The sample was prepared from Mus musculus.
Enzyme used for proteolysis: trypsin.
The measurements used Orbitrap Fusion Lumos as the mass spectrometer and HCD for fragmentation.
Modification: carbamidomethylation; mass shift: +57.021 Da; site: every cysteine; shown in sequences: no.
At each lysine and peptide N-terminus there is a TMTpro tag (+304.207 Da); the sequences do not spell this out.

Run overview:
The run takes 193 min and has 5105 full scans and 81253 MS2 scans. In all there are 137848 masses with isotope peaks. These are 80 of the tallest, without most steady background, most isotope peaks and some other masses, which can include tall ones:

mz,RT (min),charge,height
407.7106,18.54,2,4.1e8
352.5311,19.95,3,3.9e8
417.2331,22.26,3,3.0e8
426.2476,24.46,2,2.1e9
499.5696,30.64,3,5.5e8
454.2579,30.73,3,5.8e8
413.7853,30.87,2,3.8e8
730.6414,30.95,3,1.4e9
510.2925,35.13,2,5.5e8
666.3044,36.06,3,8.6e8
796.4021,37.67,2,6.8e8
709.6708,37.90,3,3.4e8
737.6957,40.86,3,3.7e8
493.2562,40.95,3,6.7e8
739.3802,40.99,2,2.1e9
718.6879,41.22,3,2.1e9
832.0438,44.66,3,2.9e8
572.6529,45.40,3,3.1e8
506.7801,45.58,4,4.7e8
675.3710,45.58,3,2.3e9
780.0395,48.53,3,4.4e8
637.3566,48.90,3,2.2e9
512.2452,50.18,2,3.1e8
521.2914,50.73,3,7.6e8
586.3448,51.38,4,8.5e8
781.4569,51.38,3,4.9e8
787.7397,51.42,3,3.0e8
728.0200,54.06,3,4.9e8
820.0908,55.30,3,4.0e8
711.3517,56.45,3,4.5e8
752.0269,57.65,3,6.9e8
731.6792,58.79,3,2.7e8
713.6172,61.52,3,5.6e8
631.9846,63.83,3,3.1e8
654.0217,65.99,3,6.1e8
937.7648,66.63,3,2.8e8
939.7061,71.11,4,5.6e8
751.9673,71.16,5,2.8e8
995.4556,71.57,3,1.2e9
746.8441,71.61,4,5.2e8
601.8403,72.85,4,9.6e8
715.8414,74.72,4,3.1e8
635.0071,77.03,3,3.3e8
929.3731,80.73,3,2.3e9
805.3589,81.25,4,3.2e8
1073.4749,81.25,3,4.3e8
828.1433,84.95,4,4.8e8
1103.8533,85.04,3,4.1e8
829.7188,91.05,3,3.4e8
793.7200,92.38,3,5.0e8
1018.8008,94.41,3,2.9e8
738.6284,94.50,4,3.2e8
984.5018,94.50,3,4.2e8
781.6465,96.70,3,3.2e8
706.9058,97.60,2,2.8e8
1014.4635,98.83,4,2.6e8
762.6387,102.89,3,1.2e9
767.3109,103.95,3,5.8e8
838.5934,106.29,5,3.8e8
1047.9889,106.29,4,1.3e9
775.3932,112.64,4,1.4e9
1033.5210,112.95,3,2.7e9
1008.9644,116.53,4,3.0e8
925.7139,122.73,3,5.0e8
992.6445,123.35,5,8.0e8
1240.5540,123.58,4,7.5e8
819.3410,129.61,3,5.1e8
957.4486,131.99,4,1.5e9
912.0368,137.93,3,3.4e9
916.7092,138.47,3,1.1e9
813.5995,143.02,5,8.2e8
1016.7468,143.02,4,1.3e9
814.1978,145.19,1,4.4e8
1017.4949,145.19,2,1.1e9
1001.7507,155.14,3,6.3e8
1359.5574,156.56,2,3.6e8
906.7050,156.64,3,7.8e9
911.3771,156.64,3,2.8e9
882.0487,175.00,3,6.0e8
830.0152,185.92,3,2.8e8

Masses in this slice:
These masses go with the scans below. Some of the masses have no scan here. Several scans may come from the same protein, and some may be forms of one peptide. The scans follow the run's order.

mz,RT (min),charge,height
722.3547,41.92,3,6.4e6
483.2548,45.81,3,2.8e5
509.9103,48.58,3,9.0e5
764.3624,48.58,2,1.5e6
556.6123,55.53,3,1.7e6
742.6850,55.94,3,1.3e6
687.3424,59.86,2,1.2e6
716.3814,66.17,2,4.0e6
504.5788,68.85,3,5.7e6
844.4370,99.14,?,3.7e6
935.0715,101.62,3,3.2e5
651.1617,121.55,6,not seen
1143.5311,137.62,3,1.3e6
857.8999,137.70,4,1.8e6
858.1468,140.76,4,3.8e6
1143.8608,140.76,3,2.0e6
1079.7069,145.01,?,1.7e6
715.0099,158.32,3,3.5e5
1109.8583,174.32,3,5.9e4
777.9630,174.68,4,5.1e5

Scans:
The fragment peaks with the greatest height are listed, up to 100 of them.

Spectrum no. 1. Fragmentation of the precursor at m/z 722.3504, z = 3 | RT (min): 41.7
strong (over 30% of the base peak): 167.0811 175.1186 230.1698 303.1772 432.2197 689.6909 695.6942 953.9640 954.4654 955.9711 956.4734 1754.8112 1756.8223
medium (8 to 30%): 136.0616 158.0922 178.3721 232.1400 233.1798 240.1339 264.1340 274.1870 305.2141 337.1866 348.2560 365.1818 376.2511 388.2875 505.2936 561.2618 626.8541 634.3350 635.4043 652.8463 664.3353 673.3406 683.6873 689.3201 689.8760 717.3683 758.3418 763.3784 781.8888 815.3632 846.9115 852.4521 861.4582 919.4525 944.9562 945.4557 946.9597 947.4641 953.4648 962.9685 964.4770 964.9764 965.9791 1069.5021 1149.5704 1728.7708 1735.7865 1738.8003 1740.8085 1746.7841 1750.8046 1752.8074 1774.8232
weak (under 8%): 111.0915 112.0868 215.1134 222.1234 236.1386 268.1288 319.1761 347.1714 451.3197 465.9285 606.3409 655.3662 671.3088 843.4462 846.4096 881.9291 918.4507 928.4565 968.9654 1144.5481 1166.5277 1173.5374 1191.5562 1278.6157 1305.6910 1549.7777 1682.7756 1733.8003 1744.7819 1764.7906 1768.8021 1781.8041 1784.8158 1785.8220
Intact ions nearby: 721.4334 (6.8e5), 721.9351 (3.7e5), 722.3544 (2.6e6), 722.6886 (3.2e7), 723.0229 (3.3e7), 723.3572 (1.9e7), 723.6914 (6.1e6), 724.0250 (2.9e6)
Proposed peptide: AEEEGKGS(ph)QEEAGR
ID confidence: near certain
Protein: PAXIP1-associated glutamate-rich protein 1A (Pagr1a, Q99L02)
Peak annotations:
175.1186	y1
232.1400	y2
303.1772	y3
432.2197	y4
561.2618	y5
689.3201	y6
376.2511	b1
505.2936	b2
634.3350	b3
763.3784	b4
626.8541	b6²⁺
655.3662	b7²⁺
158.0922	y1-NH3
215.1134	y2-NH3
671.3088	y6-H2O
758.3418	y7-H3PO4
815.3632	y8-H3PO4
652.8463	y10-H3PO4²⁺
717.3683	y11-H3PO4²⁺
781.8888	y12-H3PO4²⁺
846.4096	y13-H3PO4²⁺
689.8760	b8-H3PO4²⁺
348.2560	a1
606.3409	a3
689.6909	precursor-H3PO4³⁺
112.0868	imm(R-NH3)
305.2141	whole tag
846.9115	y13-H3PO4²⁺ isotope

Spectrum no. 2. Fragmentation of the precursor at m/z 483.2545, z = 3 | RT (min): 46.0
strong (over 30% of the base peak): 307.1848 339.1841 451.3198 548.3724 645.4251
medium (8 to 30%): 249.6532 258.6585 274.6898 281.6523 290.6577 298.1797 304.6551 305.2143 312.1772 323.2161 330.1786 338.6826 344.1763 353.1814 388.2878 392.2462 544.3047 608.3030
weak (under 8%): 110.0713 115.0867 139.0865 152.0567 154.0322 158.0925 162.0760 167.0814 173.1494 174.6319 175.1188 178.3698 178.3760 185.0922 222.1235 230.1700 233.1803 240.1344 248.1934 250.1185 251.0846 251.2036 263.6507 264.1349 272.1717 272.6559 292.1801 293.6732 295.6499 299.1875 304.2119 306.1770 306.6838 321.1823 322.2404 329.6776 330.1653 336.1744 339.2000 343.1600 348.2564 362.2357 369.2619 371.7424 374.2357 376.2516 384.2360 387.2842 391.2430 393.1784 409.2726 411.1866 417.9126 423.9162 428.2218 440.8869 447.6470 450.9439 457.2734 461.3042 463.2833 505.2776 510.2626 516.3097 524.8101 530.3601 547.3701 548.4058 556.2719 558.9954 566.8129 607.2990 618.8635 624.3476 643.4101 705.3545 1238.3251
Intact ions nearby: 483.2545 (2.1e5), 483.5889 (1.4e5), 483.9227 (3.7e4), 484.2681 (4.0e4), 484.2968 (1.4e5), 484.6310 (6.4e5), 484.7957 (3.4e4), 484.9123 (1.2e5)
Proposed peptide: SM(ox)S(ph)PPPK
ID confidence: near certain
Protein: Serine/arginine-rich splicing factor 6 (Srsf6, Q3TWW8)
Peak annotations:
451.3198	y1
548.3724	y2
274.6898	y2²⁺
645.4251	y3
323.2161	y3²⁺
371.7424	y4²⁺
392.2462	b1
530.3601	y2-H2O
608.3030	b3-H3PO4
705.3545	b4-H3PO4
305.2143	whole tag

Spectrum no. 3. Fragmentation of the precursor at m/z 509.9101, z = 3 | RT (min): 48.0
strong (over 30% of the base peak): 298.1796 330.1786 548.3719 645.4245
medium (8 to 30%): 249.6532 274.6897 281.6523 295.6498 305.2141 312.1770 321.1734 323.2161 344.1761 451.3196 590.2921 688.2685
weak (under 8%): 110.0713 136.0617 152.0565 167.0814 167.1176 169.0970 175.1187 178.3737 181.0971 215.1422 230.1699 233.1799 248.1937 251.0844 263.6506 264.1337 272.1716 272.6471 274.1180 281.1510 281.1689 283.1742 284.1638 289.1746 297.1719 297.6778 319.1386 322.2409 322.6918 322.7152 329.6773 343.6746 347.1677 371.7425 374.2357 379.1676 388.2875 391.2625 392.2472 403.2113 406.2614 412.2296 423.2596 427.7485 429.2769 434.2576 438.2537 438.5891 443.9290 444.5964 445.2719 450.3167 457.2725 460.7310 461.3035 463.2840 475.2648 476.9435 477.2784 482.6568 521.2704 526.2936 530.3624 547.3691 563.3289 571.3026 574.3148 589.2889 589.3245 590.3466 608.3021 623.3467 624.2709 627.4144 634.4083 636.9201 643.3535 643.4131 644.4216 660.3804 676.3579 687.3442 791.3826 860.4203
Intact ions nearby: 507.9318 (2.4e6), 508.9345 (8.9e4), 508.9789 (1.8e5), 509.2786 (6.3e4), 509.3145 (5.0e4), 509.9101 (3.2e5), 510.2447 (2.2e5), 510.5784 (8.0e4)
Compared with scan 2, the neutral mass is about 79.97 Da heavier. Shared peaks include that scan's y1, y2, y2²⁺, y3, y3²⁺ and y4²⁺.
Proposed peptide: S(ph)M(ox)S(ph)PPPK
ID confidence: near certain
Protein: Serine/arginine-rich splicing factor 6 (Srsf6, Q3TWW8)
Peak annotations:
451.3196	y1
548.3719	y2
274.6897	y2²⁺
645.4245	y3
323.2161	y3²⁺
371.7425	y4²⁺
530.3624	y2-H2O
627.4144	y3-H2O
521.2704	b2-H3PO4
688.2685	b3-H3PO4
305.2141	whole tag

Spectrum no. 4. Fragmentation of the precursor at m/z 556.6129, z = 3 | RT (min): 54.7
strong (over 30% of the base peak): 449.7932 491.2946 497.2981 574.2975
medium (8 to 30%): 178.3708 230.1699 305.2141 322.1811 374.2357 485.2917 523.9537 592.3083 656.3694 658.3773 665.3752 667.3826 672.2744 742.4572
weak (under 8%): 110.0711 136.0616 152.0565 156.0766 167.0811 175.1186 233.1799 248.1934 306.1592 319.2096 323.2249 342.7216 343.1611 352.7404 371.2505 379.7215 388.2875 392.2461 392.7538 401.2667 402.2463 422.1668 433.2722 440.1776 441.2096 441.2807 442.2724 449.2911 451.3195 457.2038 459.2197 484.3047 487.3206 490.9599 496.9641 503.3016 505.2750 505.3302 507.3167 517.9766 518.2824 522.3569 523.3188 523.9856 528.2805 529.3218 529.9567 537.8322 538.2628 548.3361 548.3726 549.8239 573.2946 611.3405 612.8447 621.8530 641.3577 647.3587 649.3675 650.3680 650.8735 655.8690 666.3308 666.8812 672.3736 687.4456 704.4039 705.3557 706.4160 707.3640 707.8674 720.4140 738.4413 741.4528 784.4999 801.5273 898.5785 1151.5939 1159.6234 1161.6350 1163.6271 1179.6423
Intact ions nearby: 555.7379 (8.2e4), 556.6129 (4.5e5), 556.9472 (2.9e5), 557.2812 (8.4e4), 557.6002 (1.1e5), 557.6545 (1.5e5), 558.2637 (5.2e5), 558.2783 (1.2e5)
Proposed peptide: S(ph)MS(ph)PPPKR
ID confidence: near certain
Protein: Serine/arginine-rich splicing factor 6 (Srsf6, Q3TWW8)
Peak annotations:
175.1186	y1
352.7404	y3²⁺
801.5273	y4
401.2667	y4²⁺
898.5785	y5
449.7932	y5²⁺
687.4456	y3-NH3
784.4999	y4-NH3
392.7538	y4-NH3²⁺
441.2807	y5-NH3²⁺
484.3047	y6-H3PO4²⁺
549.8239	y7-H3PO4²⁺
505.2750	b2-H3PO4
672.2744	b3-H3PO4
523.9537	precursor-H3PO4³⁺
305.2141	whole tag

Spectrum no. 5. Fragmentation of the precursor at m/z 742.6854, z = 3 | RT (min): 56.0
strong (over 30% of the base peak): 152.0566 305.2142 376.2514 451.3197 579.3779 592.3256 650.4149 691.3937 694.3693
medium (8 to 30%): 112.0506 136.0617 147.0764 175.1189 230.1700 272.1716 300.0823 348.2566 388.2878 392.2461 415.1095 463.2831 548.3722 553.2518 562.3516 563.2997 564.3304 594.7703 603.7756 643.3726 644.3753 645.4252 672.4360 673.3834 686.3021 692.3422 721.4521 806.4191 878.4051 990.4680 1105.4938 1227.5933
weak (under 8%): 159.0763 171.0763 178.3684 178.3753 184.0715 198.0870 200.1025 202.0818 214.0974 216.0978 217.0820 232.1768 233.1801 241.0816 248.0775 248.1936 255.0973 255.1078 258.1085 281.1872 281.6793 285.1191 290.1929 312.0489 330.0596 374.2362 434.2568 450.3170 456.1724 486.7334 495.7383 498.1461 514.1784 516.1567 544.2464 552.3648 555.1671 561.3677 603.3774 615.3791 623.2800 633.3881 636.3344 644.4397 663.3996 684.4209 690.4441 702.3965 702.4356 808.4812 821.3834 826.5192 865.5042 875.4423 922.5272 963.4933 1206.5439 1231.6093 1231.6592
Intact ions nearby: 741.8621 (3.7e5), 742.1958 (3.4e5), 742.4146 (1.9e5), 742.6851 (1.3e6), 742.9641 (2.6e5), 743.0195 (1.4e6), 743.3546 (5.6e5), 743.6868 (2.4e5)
Proposed peptide: SAEVDS(ph)DDTGGSAAQK
ID confidence: near certain
Protein: Kinesin-1 heavy chain (Kif5b, Q61768)
Peak annotations:
451.3197	y1
579.3779	y2
290.1929	y2²⁺
650.4149	y3
721.4521	y4
808.4812	y5
865.5042	y6
922.5272	y7
392.2461	b1
463.2831	b2
592.3256	b3
691.3937	b4
806.4191	b5
561.3677	y2-H2O
562.3516	y2-NH3
281.6793	y2-NH3²⁺
633.3881	y3-NH3
673.3834	b4-H2O
875.4423	b6-H3PO4
990.4680	b7-H3PO4
1105.4938	b8-H3PO4
1206.5439	b9-H3PO4
564.3304	a3
663.3996	a4
159.0763	internal TG
184.0715	internal GGS-H2O
198.0870	internal TGG-H2O
200.1025	internal AQ
202.0818	internal GGS
216.0978	internal TGG
217.0820	internal DT
305.2142	whole tag

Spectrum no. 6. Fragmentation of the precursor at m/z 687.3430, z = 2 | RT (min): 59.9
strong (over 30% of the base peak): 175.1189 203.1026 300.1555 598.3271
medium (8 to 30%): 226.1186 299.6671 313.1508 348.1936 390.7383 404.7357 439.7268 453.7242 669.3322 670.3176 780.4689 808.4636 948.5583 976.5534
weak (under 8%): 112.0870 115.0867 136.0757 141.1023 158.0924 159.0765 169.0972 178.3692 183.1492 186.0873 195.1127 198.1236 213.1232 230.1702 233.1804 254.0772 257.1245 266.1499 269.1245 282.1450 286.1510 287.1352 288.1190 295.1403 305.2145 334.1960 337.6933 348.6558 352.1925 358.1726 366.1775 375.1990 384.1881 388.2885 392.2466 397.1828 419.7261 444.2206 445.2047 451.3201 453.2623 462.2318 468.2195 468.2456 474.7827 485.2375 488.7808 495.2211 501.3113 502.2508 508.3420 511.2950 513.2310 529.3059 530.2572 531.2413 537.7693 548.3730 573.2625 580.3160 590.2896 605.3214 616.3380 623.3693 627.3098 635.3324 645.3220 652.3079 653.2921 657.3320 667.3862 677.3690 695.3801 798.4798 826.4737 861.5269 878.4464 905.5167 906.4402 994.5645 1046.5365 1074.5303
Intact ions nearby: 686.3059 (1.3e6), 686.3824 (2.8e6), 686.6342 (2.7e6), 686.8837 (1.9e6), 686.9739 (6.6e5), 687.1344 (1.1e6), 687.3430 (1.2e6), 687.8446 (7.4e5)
Proposed peptide: SHS(ph)PLPAPPS
ID confidence: near certain
Protein: Serine/arginine-rich splicing factor 6 (Srsf6, Q3TWW8)
Peak annotations:
203.1026	y2
300.1555	y3
468.2456	y5
392.2466	b1
529.3059	b2
906.4402	b5
453.7242	b5²⁺
502.2508	b6²⁺
1074.5303	b7
537.7693	b7²⁺
282.1450	y3-H2O
511.2950	b2-H2O
598.3271	b3-H3PO4
695.3801	b4-H3PO4
808.4636	b5-H3PO4
404.7357	b5-H3PO4²⁺
905.5167	b6-H3PO4
453.2623	b6-H3PO4²⁺
976.5534	b7-H3PO4
488.7808	b7-H3PO4²⁺
501.3113	a2
878.4464	a5
1046.5365	a7
141.1023	internal PA-CO
169.0972	internal PA
195.1127	internal PP
266.1499	internal PAP
305.2145	whole tag

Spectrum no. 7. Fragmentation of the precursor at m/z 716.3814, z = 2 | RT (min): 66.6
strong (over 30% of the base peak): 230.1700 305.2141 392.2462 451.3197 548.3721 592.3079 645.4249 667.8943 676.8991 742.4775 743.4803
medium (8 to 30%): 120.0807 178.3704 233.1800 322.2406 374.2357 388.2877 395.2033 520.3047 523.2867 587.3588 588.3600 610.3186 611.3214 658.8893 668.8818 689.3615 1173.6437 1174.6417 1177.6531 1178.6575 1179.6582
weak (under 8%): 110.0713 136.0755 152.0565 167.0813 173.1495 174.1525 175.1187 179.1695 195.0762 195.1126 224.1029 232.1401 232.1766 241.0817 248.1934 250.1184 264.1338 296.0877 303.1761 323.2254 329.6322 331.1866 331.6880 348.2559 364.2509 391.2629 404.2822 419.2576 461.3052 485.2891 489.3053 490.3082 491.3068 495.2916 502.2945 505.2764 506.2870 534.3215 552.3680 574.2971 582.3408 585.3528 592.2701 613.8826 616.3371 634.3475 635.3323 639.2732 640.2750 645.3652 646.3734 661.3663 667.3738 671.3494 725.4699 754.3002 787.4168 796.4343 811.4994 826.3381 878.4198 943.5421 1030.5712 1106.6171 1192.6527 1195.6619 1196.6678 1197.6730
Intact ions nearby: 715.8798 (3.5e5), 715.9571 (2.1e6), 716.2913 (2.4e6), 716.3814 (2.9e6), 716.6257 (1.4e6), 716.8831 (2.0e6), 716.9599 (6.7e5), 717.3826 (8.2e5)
Compared with scan 2, the neutral mass is about 15.99 Da lighter. Shared peaks include scan 2's b1, y1, y2 and y3.
Proposed peptide: SMS(ph)PPPK
ID confidence: near certain
Protein: Serine/arginine-rich splicing factor 6 (Srsf6, Q3TWW8)
Peak annotations:
451.3197	y1
548.3721	y2
645.4249	y3
742.4775	y4
392.2462	b1
523.2867	b2
811.4994	y5-H3PO4
505.2764	b2-H2O
592.3079	b3-H3PO4
689.3615	b4-H3PO4
364.2509	a1
495.2916	a2
305.2141	whole tag

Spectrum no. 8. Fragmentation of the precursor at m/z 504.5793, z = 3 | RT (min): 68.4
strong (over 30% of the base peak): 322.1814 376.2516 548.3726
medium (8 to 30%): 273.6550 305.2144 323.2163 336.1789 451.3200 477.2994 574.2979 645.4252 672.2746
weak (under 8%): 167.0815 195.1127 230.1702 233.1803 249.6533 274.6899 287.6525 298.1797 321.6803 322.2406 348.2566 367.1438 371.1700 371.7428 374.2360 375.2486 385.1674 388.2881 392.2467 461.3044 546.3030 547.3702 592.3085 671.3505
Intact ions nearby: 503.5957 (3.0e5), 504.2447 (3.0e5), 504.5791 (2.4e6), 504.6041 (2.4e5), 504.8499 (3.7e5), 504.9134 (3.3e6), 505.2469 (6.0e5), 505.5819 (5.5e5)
Compared with scan 7, the neutral mass is about 79.97 Da heavier. Recurring here: scan 7's y1, y2 and y3.
Proposed peptide: S(ph)MS(ph)PPPK
ID confidence: near certain
Protein: Serine/arginine-rich splicing factor 6 (Srsf6, Q3TWW8)
Peak annotations:
451.3200	y1
548.3726	y2
274.6899	y2²⁺
645.4252	y3
323.2163	y3²⁺
371.7428	y4²⁺
672.2746	b3-H3PO4
305.2144	whole tag

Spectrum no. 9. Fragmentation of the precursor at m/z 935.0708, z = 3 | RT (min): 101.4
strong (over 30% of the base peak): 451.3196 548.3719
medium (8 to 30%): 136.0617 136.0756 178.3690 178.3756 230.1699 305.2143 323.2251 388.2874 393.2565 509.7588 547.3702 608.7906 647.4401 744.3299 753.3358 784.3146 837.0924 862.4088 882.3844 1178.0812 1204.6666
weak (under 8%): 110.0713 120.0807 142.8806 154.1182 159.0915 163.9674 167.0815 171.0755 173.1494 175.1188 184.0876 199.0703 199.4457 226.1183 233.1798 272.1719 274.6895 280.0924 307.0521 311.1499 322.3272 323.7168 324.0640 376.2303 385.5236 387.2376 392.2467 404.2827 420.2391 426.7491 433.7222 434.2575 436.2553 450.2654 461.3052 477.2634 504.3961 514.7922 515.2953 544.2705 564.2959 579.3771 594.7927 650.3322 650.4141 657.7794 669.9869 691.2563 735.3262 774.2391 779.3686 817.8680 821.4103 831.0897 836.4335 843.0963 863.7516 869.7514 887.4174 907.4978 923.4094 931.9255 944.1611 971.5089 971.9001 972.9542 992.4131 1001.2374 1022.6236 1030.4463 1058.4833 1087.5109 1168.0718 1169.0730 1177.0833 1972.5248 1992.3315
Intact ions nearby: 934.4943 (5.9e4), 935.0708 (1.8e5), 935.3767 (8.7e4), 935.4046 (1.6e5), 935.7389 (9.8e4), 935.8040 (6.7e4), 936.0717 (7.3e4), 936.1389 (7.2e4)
Proposed peptide: no confident match

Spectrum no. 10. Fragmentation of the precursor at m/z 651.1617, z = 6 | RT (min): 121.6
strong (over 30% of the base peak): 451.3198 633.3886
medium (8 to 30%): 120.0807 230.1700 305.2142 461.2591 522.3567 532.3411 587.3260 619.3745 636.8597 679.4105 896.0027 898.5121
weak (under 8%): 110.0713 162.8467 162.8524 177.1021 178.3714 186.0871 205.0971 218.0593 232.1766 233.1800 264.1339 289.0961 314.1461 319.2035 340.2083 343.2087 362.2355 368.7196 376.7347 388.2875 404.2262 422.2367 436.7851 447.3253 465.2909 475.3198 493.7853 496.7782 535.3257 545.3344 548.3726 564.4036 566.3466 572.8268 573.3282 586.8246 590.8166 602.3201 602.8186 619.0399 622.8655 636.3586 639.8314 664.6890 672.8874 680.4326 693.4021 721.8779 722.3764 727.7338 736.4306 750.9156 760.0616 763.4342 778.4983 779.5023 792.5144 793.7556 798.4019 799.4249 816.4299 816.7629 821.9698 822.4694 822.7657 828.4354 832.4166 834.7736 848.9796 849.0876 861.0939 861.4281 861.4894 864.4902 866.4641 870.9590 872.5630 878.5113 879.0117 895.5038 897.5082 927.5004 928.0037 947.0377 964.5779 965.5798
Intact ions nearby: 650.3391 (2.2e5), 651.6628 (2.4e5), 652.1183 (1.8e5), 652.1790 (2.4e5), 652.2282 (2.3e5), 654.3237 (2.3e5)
Proposed peptide: no confident match

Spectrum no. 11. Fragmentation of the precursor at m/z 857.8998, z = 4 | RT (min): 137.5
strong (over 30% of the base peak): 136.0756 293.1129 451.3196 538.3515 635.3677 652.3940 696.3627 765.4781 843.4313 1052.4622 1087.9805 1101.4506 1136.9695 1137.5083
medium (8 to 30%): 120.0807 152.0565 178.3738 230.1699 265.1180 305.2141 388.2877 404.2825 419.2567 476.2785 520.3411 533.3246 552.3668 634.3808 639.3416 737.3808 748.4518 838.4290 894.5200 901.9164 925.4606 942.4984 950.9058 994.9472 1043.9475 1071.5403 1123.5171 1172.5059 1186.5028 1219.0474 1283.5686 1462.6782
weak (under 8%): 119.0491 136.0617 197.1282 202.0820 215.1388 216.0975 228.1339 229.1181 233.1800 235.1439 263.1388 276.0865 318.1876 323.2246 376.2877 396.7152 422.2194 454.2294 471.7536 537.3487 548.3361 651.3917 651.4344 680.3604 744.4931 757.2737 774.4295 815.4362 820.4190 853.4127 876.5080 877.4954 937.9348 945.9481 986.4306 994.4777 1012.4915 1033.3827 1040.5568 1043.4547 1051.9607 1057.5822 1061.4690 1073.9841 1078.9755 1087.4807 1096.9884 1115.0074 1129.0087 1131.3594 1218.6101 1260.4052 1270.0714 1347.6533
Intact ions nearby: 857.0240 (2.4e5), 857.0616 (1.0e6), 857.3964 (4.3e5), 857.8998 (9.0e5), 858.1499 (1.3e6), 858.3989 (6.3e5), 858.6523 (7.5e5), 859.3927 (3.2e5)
Proposed peptide: NGYGFVEFEDS(ph)RDADDAVYELNSK
ID confidence: near certain
Protein: Serine/arginine-rich splicing factor 6 (Srsf6, Q3TWW8)
Peak annotations:
451.3196	y1
538.3515	y2
652.3940	y3
765.4781	y4
894.5200	y5
1057.5822	y6
419.2567	b1
476.2785	b2
639.3416	b3
696.3627	b4
843.4313	b5
942.4984	b6
1071.5403	b7
1218.6101	b8
1347.6533	b9
1462.6782	b10
950.9058	b13²⁺
986.4306	b14²⁺
1043.9475	b15²⁺
1101.4506	b16²⁺
1136.9695	b17²⁺
1186.5028	b18²⁺
520.3411	y2-H2O
634.3808	y3-H2O
635.3677	y3-NH3
318.1876	y3-NH3²⁺
748.4518	y4-NH3
876.5080	y5-H2O
877.4954	y5-NH3
1040.5568	y6-NH3
1096.9884	y16-H2O²⁺
901.9164	b13-H3PO4²⁺
994.9472	b15-H3PO4²⁺
1052.4622	b16-H3PO4²⁺
1087.9805	b17-H3PO4²⁺
1137.5083	b18-H3PO4²⁺
1219.0474	b19-H3PO4²⁺
1283.5686	b20-H3PO4²⁺
815.4362	a5
202.0820	internal NS
228.1339	internal LN
229.1181	internal VE
235.1439	internal VY-CO
263.1388	internal VY
265.1180	internal YE-CO
293.1129	internal YE
120.0807	imm(F)
136.0756	imm(Y)
305.2141	whole tag

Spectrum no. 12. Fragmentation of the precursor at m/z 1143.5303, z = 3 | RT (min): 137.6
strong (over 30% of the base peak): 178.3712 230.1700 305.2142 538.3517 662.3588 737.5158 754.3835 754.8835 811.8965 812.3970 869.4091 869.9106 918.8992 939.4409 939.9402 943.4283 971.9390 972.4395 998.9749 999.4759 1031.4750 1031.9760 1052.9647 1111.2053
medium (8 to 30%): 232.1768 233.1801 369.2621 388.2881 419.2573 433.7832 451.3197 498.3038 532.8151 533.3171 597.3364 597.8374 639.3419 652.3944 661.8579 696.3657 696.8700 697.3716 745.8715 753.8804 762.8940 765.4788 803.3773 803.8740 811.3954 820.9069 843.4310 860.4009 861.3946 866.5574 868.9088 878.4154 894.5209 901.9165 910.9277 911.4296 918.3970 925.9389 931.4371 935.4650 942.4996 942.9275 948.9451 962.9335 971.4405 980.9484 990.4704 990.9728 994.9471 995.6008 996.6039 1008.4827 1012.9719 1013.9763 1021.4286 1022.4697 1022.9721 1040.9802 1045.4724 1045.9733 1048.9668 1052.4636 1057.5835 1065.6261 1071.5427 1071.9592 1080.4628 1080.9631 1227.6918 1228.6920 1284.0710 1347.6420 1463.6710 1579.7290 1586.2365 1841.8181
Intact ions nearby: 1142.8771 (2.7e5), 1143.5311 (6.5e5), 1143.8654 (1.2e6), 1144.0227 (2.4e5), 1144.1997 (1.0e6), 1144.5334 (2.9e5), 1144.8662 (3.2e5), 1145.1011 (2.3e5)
The same neutral mass as scan 11, at another charge and at about the same time. Shared peaks include that scan's b7, b9, y1, y2, y3, y4, y5 and y6.
Proposed peptide: NGYGFVEFEDS(ph)RDADDAVYELNSK
ID confidence: very likely
Protein: Serine/arginine-rich splicing factor 6 (Srsf6, Q3TWW8)
Peak annotations:
451.3197	y1
538.3517	y2
652.3944	y3
765.4788	y4
894.5209	y5
1057.5835	y6
1227.6918	y8
419.2573	b1
639.3419	b3
696.3657	b4
843.4310	b5
942.4996	b6
1071.5427	b7
1347.6420	b9
901.9165	b13-H3PO4²⁺
994.9471	b15-H3PO4²⁺
1052.4636	b16-H3PO4²⁺
305.2142	whole tag
1052.9647	b16-H3PO4²⁺ isotope
1228.6920	y8 isotope

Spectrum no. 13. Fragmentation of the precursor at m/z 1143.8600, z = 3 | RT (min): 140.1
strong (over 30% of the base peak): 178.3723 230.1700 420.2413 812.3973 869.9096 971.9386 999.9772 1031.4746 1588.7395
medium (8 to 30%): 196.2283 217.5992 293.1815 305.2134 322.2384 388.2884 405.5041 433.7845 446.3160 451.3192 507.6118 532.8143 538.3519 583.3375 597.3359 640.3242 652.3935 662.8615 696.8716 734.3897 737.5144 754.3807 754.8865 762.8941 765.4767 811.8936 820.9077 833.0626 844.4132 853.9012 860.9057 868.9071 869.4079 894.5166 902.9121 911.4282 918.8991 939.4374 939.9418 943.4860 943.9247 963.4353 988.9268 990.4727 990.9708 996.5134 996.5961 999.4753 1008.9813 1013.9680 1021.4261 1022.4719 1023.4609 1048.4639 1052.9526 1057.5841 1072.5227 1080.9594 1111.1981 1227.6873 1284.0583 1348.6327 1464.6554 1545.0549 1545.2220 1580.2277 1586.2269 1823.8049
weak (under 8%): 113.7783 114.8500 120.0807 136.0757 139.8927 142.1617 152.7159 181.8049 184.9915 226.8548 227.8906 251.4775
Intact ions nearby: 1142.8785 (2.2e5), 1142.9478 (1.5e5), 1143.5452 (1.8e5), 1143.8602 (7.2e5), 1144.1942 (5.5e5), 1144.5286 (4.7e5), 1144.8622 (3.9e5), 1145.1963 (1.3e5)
Relative to scan 11, the neutral mass is about 0.99 Da heavier. Recurring here: that scan's y1, y2, y3, y4, y5 and y6. Shifted by that mass: that scan's b1 to 420.2413.
Proposed peptide: N(deam)GY(ph)GFVEFEDSRDADDAVYELNSK
ID confidence: very likely
Protein: Serine/arginine-rich splicing factor 6 (Srsf6, Q3TWW8)
Peak annotations:
451.3192	y1
538.3519	y2
652.3935	y3
765.4767	y4
894.5166	y5
1057.5841	y6
1227.6873	y8
420.2413	b1
662.8615	y9-H2O²⁺
1111.1981	precursor-H3PO4³⁺
120.0807	imm(F)
136.0757	imm(Y)
305.2134	whole tag

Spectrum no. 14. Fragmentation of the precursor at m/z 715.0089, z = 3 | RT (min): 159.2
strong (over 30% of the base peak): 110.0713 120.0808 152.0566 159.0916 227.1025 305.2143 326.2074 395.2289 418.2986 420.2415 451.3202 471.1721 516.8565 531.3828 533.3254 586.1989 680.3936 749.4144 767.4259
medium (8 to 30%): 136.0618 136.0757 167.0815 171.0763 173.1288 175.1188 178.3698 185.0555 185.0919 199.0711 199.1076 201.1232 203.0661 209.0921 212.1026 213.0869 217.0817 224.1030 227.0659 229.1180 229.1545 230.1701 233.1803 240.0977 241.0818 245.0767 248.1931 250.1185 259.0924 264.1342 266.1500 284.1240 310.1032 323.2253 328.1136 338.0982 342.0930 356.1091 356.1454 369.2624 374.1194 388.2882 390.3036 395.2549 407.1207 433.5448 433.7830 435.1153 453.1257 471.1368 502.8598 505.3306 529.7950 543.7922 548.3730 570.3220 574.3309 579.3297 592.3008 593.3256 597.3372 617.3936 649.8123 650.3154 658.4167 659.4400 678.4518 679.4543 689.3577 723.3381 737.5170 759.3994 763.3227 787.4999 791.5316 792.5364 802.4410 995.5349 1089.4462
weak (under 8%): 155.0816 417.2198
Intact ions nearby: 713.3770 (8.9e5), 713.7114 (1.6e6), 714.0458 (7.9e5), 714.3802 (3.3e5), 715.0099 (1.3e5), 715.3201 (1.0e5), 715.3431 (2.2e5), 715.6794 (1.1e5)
Proposed peptide: DLFSLDSEGPSPTS(ph)PPL
ID confidence: toss-up
Other contenders: DLFSLDSEGPS(ph)PTSPPL, long shot; DLFSLDS(ph)EGPSPTSPPL, long shot
Protein: PAXIP1-associated glutamate-rich protein 1A (Pagr1a, Q99L02), if the peptide is right
Peak annotations (first sequence):
229.1545	y2
326.2074	y3
420.2415	b1
533.3254	b2
680.3936	b3
767.4259	b4
995.5349	b6
395.2289	y4-H3PO4
593.3256	y6-H3PO4
749.4144	b4-H2O
505.3306	a2
284.1240	internal EGP
120.0808	imm(F)
305.2143	whole tag

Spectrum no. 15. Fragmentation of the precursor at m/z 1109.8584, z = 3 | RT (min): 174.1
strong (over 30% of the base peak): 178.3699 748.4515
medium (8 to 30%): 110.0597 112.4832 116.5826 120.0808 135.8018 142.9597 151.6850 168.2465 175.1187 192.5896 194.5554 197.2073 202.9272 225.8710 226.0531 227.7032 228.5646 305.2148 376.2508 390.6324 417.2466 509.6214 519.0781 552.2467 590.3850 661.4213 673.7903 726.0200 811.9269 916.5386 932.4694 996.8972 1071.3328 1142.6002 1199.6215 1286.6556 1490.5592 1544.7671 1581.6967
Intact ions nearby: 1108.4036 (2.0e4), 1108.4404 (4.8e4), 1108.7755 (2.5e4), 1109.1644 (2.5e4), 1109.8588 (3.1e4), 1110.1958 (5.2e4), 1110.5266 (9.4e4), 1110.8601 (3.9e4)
Proposed peptide: ALTASPAYS(ph)EDFEQFSGPLALEESLDR
ID confidence: toss-up
Other contenders: ALTASPAY(ph)SEDFEQFSGPLALEESLDR, long shot
Protein: Uncharacterized protein C19orf44 homolog (Q922C1)
Peak annotations (first sequence):
175.1187	y1
932.4694	y8
1142.6002	y10
1199.6215	y11
1286.6556	y12
376.2508	b1
590.3850	b3
661.4213	b4
748.4515	b5
916.5386	b7
1544.7671	y14-NH3
552.2467	internal FEQF
120.0808	imm(F)
305.2148	whole tag

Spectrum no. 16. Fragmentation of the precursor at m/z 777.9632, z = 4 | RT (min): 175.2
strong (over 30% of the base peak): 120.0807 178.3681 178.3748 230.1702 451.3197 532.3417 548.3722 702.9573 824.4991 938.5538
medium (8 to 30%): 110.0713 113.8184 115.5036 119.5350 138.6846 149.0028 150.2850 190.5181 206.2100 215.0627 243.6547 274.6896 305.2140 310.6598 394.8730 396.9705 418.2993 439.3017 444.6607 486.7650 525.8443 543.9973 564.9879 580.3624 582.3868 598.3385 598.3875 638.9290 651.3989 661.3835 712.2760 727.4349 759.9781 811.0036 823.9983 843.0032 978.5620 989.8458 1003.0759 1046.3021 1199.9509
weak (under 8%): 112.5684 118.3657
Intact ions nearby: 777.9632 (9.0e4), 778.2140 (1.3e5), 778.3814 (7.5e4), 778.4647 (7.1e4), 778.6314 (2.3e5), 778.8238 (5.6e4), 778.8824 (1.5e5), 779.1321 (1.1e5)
Proposed peptide: KLEALLQGGEVEEVILQAEK
ID confidence: near certain
Protein: NADH dehydrogenase [ubiquinone] 1 alpha subcomplex subunit 5 (Ndufa5, Q9CPP6)
Peak annotations:
451.3197	y1
580.3624	y2
651.3989	y3
525.8443	b4²⁺
582.3868	b5²⁺
638.9290	b6²⁺
702.9573	b7²⁺
759.9781	b9²⁺
824.4991	b10²⁺
938.5538	b12²⁺
1003.0759	b13²⁺
305.2140	whole tag

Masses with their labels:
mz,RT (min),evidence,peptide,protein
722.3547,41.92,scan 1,AEEEGKGS(ph)QEEAGR,Pagr1a
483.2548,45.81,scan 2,SM(ox)S(ph)PPPK,Srsf6
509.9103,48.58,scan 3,S(ph)M(ox)S(ph)PPPK,Srsf6
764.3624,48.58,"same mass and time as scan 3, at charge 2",S(ph)M(ox)S(ph)PPPK,Srsf6
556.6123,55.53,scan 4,S(ph)MS(ph)PPPKR,Srsf6
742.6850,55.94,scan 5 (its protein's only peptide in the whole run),SAEVDS(ph)DDTGGSAAQK,Kif5b (rests on one peptide)
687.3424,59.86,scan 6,SHS(ph)PLPAPPS,Srsf6
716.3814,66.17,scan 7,SMS(ph)PPPK,Srsf6
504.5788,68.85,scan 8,S(ph)MS(ph)PPPK,Srsf6
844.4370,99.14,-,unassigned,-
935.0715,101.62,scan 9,unassigned,-
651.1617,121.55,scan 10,unassigned,-
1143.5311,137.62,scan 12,NGYGFVEFEDS(ph)RDADDAVYELNSK,Srsf6
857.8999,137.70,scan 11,NGYGFVEFEDS(ph)RDADDAVYELNSK,Srsf6
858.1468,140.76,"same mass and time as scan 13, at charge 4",N(deam)GY(ph)GFVEFEDSRDADDAVYELNSK,Srsf6
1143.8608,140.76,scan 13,N(deam)GY(ph)GFVEFEDSRDADDAVYELNSK,Srsf6
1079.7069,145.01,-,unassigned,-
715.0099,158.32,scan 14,DLFSLDSEGPSPTS(ph)PPL (uncertain),"Pagr1a, if the peptide is right"
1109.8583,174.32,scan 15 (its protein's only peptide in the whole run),ALTASPAYS(ph)EDFEQFSGPLALEESLDR (site uncertain),Uncharacterized protein C19orf44 homolog (Q922C1) (rests on one peptide)
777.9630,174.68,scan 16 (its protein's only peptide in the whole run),KLEALLQGGEVEEVILQAEK,Ndufa5 (rests on one peptide)

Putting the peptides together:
- Scans 2, 3, 4, 6, 7, 8, 11, 12 and 13: 4 peptides of Serine/arginine-rich splicing factor 6 (Srsf6, Q3TWW8). These scans cover residues 35-58, 301-310 and 314-321 of its 339 residues.